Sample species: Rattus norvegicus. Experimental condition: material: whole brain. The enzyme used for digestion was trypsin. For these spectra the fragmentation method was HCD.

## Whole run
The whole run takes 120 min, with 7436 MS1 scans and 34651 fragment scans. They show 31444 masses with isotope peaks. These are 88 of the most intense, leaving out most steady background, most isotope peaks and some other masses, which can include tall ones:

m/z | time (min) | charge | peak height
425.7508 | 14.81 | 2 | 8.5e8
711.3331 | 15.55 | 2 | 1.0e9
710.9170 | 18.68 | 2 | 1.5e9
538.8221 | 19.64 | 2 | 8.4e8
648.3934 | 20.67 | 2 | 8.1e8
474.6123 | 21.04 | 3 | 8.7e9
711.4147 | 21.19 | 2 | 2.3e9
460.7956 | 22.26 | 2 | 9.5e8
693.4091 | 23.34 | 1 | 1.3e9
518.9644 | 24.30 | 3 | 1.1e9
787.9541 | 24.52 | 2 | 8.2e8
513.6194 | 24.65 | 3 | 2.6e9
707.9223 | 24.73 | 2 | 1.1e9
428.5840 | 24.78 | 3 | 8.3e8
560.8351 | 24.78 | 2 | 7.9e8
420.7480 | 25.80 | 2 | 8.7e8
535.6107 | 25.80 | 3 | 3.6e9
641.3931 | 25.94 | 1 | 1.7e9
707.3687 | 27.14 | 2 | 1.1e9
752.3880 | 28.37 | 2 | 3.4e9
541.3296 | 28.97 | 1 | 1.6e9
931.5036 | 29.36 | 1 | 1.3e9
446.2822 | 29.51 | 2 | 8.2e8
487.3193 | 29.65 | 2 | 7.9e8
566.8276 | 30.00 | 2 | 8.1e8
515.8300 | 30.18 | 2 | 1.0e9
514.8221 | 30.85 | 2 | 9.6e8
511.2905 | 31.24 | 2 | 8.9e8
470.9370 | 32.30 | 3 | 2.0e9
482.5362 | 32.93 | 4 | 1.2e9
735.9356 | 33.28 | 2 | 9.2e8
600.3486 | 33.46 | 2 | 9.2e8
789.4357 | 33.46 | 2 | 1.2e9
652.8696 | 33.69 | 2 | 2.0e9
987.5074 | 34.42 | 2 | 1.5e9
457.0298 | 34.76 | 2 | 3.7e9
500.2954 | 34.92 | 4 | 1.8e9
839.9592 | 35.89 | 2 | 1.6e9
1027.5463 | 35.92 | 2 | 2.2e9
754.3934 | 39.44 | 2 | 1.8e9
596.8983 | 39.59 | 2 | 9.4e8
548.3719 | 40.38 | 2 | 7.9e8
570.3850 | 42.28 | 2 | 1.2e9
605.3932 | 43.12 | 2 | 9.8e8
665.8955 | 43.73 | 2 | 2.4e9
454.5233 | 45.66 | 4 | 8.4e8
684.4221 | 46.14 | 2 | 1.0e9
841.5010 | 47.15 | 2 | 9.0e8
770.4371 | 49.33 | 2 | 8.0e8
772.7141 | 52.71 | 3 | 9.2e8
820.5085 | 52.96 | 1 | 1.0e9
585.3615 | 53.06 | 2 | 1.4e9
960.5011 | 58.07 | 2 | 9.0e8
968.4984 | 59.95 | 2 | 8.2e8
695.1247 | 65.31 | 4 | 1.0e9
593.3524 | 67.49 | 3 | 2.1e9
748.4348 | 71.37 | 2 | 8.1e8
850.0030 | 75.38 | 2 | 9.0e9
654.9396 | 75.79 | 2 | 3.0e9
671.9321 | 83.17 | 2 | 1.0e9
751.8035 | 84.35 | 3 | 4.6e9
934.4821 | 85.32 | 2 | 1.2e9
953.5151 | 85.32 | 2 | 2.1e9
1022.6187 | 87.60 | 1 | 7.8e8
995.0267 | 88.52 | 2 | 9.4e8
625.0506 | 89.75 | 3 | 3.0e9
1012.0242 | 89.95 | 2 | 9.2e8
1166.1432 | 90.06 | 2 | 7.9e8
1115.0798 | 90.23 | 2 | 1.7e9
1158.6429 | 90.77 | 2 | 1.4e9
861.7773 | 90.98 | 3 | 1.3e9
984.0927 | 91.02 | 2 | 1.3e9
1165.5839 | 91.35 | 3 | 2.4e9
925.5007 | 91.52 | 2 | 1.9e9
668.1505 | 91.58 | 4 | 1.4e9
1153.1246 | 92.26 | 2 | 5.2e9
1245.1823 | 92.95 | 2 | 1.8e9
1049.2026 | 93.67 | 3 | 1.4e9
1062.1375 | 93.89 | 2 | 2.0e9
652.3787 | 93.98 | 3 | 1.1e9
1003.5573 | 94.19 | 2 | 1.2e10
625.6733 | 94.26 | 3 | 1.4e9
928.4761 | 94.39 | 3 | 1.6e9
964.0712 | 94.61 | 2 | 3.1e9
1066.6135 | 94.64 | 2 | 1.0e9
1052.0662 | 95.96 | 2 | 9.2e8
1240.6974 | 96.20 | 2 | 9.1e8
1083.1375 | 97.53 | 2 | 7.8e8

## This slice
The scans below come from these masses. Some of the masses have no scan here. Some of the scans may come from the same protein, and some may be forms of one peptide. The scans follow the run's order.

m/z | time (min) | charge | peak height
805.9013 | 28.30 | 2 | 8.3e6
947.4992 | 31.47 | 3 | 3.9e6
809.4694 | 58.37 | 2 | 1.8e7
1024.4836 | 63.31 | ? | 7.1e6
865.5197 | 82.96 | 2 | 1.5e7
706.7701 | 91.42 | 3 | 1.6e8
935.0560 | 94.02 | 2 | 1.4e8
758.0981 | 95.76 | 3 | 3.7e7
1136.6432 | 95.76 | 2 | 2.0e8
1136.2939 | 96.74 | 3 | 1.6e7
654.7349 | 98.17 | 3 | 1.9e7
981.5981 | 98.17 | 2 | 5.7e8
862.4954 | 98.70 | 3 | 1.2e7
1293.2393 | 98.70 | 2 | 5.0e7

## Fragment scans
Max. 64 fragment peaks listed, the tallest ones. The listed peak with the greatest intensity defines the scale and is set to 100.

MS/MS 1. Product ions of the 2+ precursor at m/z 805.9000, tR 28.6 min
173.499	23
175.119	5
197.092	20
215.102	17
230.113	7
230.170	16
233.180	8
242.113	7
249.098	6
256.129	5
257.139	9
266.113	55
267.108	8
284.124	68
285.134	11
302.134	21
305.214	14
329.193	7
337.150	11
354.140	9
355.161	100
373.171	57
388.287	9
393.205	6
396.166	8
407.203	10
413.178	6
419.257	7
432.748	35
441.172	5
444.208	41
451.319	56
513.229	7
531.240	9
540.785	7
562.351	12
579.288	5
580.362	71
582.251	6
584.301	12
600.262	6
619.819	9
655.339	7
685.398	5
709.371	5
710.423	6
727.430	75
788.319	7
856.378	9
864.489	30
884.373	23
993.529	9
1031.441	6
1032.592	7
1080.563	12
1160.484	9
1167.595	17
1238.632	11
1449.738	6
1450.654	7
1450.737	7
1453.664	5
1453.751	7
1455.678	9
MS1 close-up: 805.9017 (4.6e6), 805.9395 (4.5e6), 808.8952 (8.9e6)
Peak annotations:
mz,ion
355.161,b4-H2O
727.430,y3
580.362,y2
284.124,b3-H2O
373.171,b4
451.319,y1
444.208,b5
864.489,y4
884.373,b9
302.134,b3
197.092,b2-H2O
1167.595,y7
215.102,b2
305.214,whole tag
562.351,y2-H2O
584.301,y7²⁺
1080.563,y6
285.134,int. HF
1238.632,y8
531.240,b6
1160.484,b11
993.529,y5
257.139,int. HF-CO
354.140,int. SEH
856.378,a9
619.819,y8²⁺
267.108,int. EH
540.785,y6²⁺
513.229,b6-H2O
230.113,int. SAA
655.339,y9²⁺
1031.441,b10
249.098,int. EH-H2O
600.262,b7-H2O
441.172,int. SSEH
Ranking:
#1 [Acetyl]-ATSAASSEHFEK[TMTpro] 99%

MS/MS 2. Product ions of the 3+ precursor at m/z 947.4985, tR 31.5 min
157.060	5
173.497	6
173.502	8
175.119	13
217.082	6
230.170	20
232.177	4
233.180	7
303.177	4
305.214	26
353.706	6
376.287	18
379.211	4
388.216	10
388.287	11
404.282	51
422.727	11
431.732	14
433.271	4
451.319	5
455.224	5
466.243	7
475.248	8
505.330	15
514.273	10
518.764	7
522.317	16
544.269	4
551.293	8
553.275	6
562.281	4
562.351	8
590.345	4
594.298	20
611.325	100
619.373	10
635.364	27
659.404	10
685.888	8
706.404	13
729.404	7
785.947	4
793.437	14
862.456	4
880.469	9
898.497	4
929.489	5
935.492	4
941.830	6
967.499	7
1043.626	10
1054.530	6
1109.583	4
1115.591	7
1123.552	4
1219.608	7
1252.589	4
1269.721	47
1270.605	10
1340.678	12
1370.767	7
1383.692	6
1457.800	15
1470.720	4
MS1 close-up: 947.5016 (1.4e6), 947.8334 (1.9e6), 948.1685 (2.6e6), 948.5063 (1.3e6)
Peak annotations:
mz,ion
611.325,y5
404.282,b1
1269.721,y8
635.364,y8²⁺
305.214,whole tag
594.298,y5-NH3
376.287,a1
522.317,y6²⁺
1457.800,y10
505.330,b2
793.437,b6
175.119,y1
706.404,b5
514.273,y4
619.373,b4
1043.626,y6
659.404,int. PEK[TMTpro]
1270.605,b11
880.469,b7
562.351,b3
685.888,y9²⁺
1370.767,y9
729.404,y10²⁺
967.499,b8
1115.591,b17²⁺
1054.530,b9
1383.692,b12
941.830,p-NH3³⁺
217.082,int. SE
303.177,y2
862.456,b7-H2O
1123.552,b10-H2O
785.947,y11²⁺
1470.720,b13
1252.589,b11-H2O
Ranking:
#1 [TMTpro]-VTGGSSSSSSELSTPEK[TMTpro]PPNQR 99%

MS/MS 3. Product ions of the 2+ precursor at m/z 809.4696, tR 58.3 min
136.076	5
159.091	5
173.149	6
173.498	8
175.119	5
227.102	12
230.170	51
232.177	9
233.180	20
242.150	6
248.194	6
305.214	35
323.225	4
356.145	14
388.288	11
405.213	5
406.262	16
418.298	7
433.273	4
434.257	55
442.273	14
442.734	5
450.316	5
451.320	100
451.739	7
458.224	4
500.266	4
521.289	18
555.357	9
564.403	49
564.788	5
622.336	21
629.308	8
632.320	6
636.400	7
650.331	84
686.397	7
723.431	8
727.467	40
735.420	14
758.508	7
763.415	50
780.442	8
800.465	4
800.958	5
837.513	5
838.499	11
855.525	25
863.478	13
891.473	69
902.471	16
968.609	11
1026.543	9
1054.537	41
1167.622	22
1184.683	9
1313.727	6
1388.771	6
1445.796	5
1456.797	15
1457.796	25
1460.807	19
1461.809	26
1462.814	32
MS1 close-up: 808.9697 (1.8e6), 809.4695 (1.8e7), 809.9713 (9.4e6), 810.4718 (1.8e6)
Peak annotations:
mz,ion
451.320,y1
650.331,b3
891.473,b5
434.257,b1
763.415,b4
564.403,y2
1054.537,b6
727.467,y3
305.214,whole tag
855.525,y4
1167.622,b7
622.336,a3
521.289,b2
406.262,a1
735.420,a4
863.478,a5
838.499,y4-NH3
968.609,y5
1026.543,a6
1184.683,y7
632.320,b3-H2O
242.150,int. IQ
800.958,p-NH3²⁺
405.213,int. IQY
837.513,y4-H2O
136.076,imm(Y)
800.465,p-H2O²⁺
458.224,int. SEIQ
Ranking:
#1 [TMTpro]-ESEIQYLK[TMTpro] 99%

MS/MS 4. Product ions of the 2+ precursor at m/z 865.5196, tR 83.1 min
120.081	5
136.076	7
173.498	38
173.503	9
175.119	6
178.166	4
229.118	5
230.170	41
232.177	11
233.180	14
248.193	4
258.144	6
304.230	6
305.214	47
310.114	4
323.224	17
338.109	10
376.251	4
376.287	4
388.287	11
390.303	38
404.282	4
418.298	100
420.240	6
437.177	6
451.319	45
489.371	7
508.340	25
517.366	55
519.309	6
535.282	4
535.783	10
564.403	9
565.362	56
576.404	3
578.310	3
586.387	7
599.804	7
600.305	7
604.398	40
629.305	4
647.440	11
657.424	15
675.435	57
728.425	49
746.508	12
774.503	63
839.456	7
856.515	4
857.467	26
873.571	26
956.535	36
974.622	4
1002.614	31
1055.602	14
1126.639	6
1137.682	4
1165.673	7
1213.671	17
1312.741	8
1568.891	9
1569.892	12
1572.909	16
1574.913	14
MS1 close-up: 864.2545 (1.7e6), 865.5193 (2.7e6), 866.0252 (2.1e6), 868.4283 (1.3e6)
Peak annotations:
mz,ion
418.298,b1
774.503,b5
675.435,b4
565.362,y3
517.366,b2
728.425,y4
305.214,whole tag
451.319,y1
604.398,b3
390.303,a1
956.535,y6
1002.614,b7
873.571,b6
857.467,y5
508.340,y2
1213.671,y9
657.424,b4-H2O
1055.602,y7
746.508,a5
647.440,a4
1312.741,y10
586.387,b3-H2O
1165.673,b8
489.371,a2
839.456,y5-H2O
136.076,imm(Y)
258.144,int. VSA
1126.639,y8
229.118,int. VE
1137.682,a8
974.622,a7
856.515,p-H2O²⁺
576.404,a3
Ranking:
#1 [TMTpro]-LVSAVVEYGGK[TMTpro] 99%

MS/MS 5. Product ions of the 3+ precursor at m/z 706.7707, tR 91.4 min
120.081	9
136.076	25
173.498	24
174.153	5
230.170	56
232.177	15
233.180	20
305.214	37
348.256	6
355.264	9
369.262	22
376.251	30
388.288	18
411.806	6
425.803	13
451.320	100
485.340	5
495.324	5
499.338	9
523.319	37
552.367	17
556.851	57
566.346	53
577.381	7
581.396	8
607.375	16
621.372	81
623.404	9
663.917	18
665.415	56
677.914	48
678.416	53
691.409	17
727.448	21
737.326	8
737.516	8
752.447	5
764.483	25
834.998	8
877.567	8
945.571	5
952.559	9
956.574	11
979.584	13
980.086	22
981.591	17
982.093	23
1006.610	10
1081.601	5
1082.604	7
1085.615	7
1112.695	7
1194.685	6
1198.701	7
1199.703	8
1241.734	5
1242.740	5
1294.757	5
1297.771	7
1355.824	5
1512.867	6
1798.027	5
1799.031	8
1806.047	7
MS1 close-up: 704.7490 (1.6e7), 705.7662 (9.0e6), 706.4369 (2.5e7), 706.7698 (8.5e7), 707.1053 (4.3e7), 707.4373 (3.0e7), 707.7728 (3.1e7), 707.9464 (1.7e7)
Peak annotations:
mz,ion
451.320,y1
621.372,b5²⁺
556.851,b4²⁺
665.415,y3
566.346,y2
678.416,b6²⁺+i
677.914,b6²⁺
305.214,whole tag
764.483,y4
369.262,b1²⁺
727.448,b7²⁺
425.803,b2²⁺
1006.610,y6
120.081,imm(F)
499.338,b3²⁺
737.516,b1
877.567,y5
1112.695,b4
1242.740,b5+i
1241.734,b5
Ranking:
#1 [TMTpro]-K[TMTpro]LFDELVVDK[TMTpro] 99%

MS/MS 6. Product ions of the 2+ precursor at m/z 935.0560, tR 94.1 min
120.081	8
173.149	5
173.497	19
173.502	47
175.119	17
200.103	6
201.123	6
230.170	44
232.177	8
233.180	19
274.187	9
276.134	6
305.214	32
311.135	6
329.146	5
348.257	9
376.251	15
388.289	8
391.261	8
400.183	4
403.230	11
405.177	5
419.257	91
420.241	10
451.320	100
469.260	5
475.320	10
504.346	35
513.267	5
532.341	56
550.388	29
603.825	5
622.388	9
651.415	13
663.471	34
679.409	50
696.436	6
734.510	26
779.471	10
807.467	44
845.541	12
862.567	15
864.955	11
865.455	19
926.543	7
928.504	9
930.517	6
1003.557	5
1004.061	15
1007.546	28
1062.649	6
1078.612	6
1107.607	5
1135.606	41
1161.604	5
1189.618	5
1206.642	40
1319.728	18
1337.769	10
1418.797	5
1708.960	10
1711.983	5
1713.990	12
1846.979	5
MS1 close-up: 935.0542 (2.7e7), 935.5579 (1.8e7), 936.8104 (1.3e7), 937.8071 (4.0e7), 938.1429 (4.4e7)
Peak annotations:
mz,ion
451.320,y1
419.257,b1
532.341,b2
679.409,b3
807.467,b4
1135.606,b7
1206.642,b8
504.346,a2
663.471,y3
305.214,whole tag
550.388,y2
1007.546,b6
734.510,y4
1319.728,b9
862.567,y5
651.415,a3
845.541,y5-NH3
1337.769,y9
779.471,a4
391.261,a1
120.081,imm(F)
926.543,p-NH3²⁺
276.134,int. FQ
1062.649,y7
200.103,int. AQ
311.135,int. QEA-H2O
1189.618,b8-NH3
405.177,int. FQE
1107.607,a7
1418.797,b10
329.146,int. QEA
400.183,int. EAQA
Ranking:
#1 [TMTpro]-NIFQEAQALVK[TMTpro] 99%

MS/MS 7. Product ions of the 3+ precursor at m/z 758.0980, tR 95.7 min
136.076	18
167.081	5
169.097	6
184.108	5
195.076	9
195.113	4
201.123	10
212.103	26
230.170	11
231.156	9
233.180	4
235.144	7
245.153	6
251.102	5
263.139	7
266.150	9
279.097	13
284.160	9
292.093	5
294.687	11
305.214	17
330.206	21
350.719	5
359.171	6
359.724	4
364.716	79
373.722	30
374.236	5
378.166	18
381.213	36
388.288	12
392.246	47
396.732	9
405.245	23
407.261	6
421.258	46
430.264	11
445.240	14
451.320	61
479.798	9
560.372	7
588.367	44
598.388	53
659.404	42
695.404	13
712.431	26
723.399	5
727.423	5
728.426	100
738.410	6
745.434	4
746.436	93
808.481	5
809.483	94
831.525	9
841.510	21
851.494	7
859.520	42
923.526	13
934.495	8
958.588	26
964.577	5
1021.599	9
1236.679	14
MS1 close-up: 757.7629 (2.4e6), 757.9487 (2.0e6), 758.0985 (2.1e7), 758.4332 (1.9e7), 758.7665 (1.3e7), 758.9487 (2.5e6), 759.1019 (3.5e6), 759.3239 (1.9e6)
Peak annotations:
mz,ion
728.426,b5-H2O
809.483,y4
746.436,b5
451.320,y1
598.388,y2
392.246,b1
588.367,b3
659.404,b4
859.520,b6
958.588,b7
712.431,y3
212.103,int. NP
405.245,y4²⁺
841.510,b6-H2O
136.076,imm(Y)
378.166,int. VYD
305.214,whole tag
1236.679,b9
923.526,y5
279.097,int. YD
695.404,y3-NH3
201.123,int. SI
831.525,a6
396.732,y4-NH3²⁺
235.144,int. VY-CO
263.139,int. VY
560.372,a3
359.171,int. PNF
184.108,int. NP-CO
251.102,int. YD-CO
Ranking:
#1 [TMTpro]-SPVASIVYDLNPNFK[TMTpro] 99%

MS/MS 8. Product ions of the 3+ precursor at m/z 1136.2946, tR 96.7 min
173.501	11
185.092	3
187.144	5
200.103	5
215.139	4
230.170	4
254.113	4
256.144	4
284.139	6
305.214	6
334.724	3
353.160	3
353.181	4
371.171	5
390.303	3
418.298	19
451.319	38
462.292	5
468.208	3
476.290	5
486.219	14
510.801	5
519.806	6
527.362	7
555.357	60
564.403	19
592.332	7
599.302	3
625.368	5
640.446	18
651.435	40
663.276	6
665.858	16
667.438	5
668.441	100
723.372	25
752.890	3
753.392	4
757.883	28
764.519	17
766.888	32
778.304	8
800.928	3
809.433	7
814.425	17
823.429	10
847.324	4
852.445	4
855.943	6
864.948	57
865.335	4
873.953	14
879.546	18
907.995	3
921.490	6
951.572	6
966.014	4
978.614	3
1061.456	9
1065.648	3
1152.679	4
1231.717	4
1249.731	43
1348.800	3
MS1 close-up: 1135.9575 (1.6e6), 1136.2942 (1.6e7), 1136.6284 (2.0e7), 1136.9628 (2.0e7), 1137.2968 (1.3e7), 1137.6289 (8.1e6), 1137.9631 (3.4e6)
Peak annotations:
mz,ion
668.441,b3
555.357,b2
864.948,b12-H2O²⁺
1249.731,y9
651.435,y3
451.319,y1
766.888,b10²⁺
757.883,b10-H2O²⁺
723.372,b9²⁺
564.403,y2
418.298,b1
640.446,a3
879.546,y5
814.425,b11-H2O²⁺
764.519,y4
665.858,b8²⁺
873.953,b12²⁺
486.219,int. PSSVD
823.429,b11²⁺
778.304,int. PWSYED
527.362,a2
592.332,b7-H2O²⁺
519.806,b6²⁺
951.572,b5
284.139,int. PW
663.276,int. PWSYE
305.214,whole tag
921.490,b13-H2O²⁺
371.171,int. PWS
510.801,b6-H2O²⁺
625.368,y9²⁺
187.144,int. LT-CO
476.290,b5²⁺
200.103,int. AQ
215.139,int. LT
256.144,int. PW-CO
966.014,b14²⁺
1152.679,y8
1231.717,y9-H2O
334.724,b3²⁺
185.092,int. PS
978.614,y6
353.160,int. PWS-H2O
1348.800,y10
1065.648,y7
599.302,int. PSSVDI
390.303,a1
Ranking:
#1 [TMTpro]-LHIPWSYEDSLTIAQVPSSVDISLK[TMTpro] 99%

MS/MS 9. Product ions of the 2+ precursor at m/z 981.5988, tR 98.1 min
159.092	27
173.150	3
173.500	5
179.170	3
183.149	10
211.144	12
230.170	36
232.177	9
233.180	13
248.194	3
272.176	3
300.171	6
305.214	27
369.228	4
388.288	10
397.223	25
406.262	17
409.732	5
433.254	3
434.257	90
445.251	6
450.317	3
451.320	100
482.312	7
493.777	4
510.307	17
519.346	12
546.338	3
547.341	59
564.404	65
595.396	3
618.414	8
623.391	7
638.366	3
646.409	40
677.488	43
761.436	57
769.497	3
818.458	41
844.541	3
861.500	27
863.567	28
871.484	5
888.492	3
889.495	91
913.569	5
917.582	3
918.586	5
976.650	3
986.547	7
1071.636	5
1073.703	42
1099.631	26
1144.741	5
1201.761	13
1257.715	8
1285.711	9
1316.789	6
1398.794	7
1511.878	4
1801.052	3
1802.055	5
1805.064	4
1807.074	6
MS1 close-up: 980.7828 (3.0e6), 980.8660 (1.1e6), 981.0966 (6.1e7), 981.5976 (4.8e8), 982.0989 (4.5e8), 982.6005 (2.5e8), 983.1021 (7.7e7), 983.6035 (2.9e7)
Peak annotations:
mz,ion
451.320,y1
889.495,b6
434.257,b1
564.404,y2
547.341,b2
761.436,b4
677.488,y3
1073.703,y6
818.458,b5
646.409,b3
863.567,y4
159.092,imm(W)
861.500,a6
305.214,whole tag
1099.631,b8
397.223,int. PLW
510.307,int. PLWL
406.262,a1
1201.761,y8
519.346,a2
211.144,int. PL
183.149,int. PL-CO
1285.711,b9
618.414,a3
1257.715,a9
1398.794,b10
986.547,b7
623.391,int. PLWLL
1316.789,y9
300.171,int. LW
1071.636,a8
871.484,b6-H2O
1144.741,y7
1511.878,b11
272.176,int. LW-CO
976.650,y5
Ranking:
#1 [TMTpro]-ELVDGAPLWLLK[TMTpro] 99%

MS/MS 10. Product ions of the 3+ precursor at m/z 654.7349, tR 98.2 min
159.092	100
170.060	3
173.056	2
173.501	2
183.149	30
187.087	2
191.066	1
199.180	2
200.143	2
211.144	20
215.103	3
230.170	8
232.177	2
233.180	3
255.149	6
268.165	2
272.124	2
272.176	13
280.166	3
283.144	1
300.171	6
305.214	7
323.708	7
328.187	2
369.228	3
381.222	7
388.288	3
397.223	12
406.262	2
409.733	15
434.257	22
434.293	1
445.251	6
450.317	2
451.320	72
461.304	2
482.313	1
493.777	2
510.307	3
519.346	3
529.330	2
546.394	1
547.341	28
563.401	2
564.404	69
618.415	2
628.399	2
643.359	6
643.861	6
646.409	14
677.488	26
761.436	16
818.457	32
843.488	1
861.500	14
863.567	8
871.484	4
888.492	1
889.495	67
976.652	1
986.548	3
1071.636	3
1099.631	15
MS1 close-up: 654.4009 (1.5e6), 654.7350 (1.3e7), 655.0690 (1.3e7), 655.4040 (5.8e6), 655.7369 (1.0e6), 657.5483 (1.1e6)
The same neutral mass as scan 9, in a different charge state and at about the same time. Recurring here: that scan's b6, b7, b8, y1, y2, y3, y4 and y5.
Peak annotations:
mz,ion
159.092,imm(W)
451.320,y1
564.404,y2
889.495,b6
818.457,b5
183.149,int. PL-CO
547.341,b2
677.488,y3
434.257,b1
211.144,int. PL
761.436,b4
1099.631,b8
861.500,a6
646.409,b3
272.176,int. LW-CO
397.223,int. PLW
863.567,y4
305.214,whole tag
300.171,int. LW
871.484,b6-H2O
986.548,b7
215.103,int. VD
510.307,int. PLWL
1071.636,a8
519.346,a2
406.262,a1
628.399,b3-H2O
618.415,a3
173.056,int. DG
272.124,int. VDG
529.330,b2-H2O
328.187,int. LVD
976.652,y5
434.293,y1-NH3
546.394,y2-H2O
Ranking:
#1 [TMTpro]-ELVDGAPLWLLK[TMTpro] 99%

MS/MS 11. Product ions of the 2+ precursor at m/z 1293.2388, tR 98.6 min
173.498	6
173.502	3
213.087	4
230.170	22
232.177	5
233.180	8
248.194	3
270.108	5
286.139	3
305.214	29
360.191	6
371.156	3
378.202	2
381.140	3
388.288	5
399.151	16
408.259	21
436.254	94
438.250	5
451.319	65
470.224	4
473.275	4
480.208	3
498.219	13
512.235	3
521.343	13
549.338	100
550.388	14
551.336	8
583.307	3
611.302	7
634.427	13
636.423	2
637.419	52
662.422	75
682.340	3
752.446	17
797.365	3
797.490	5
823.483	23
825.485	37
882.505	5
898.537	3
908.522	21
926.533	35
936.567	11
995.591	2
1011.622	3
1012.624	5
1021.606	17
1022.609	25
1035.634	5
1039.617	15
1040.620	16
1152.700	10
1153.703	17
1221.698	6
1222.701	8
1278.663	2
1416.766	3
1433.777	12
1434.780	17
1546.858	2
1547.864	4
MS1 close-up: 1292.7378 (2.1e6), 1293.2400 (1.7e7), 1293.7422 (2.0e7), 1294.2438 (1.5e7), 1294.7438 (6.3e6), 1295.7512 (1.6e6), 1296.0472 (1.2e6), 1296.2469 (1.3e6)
Peak annotations:
mz,ion
549.338,b2
436.254,b1
662.422,b3
451.319,y1
637.419,y3
825.485,b4
926.533,b5
305.214,whole tag
823.483,y5
408.259,a1
908.522,b5-H2O
1021.606,b6-H2O
752.446,y4
1434.780,y11+i
1040.620,b6+i
399.151,int. PDGE
1039.617,b6
550.388,y2
634.427,a3
498.219,int. PDGEV
521.343,a2
1433.777,y11
936.567,y6
1152.700,b7
1222.701,y9+i
611.302,int. PDGEVI
360.191,int. IYT-H2O
1221.698,y9
797.490,a4
270.108,int. PDG
1035.634,y7
213.087,int. PD
1011.622,a6
286.139,int. GEV
898.537,a5
378.202,int. IYT
1546.858,y12
Ranking:
#1 [TMTpro]-MLIYTILPDGEVIADSVK[TMTpro] 99%

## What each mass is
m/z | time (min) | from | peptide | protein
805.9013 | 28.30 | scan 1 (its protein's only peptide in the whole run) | [Acetyl]-ATSAASSEHFEK[TMTpro] | Vti1b (rests on one peptide)
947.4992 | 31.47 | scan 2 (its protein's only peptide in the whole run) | [TMTpro]-VTGGSSSSSSELSTPEK[TMTpro]PPNQR | Tsc1 (rests on one peptide)
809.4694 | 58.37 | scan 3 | [TMTpro]-ESEIQYLK[TMTpro] | Mprip
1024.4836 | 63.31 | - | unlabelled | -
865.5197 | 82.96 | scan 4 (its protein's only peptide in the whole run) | [TMTpro]-LVSAVVEYGGK[TMTpro] | Vps45 (rests on one peptide)
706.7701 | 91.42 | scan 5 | [TMTpro]-K[TMTpro]LFDELVVDK[TMTpro] | A1i3 (or a close relative)
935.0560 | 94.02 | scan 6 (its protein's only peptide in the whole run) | [TMTpro]-NIFQEAQALVK[TMTpro] | Bag5 (rests on one peptide)
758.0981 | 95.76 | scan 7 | [TMTpro]-SPVASIVYDLNPNFK[TMTpro] | Nars1
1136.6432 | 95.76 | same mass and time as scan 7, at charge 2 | [TMTpro]-SPVASIVYDLNPNFK[TMTpro] | Nars1
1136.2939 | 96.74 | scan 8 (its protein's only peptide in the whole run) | [TMTpro]-LHIPWSYEDSLTIAQVPSSVDISLK[TMTpro] | Pgap1 (rests on one peptide)
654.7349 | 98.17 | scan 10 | [TMTpro]-ELVDGAPLWLLK[TMTpro] | Fbxo2
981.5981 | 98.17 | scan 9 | [TMTpro]-ELVDGAPLWLLK[TMTpro] | Fbxo2
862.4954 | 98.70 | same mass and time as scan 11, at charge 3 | [TMTpro]-MLIYTILPDGEVIADSVK[TMTpro] | A1i3 (or a close relative)
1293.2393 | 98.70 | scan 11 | [TMTpro]-MLIYTILPDGEVIADSVK[TMTpro] | A1i3 (or a close relative)

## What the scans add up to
- Scans 5 and 11: 2 peptides of Alpha-1-inhibitor 3 (A1i3, P14046). These scans cover residues 72-81 and 540-557 of its 1477 residues. Each could also come from a close relative.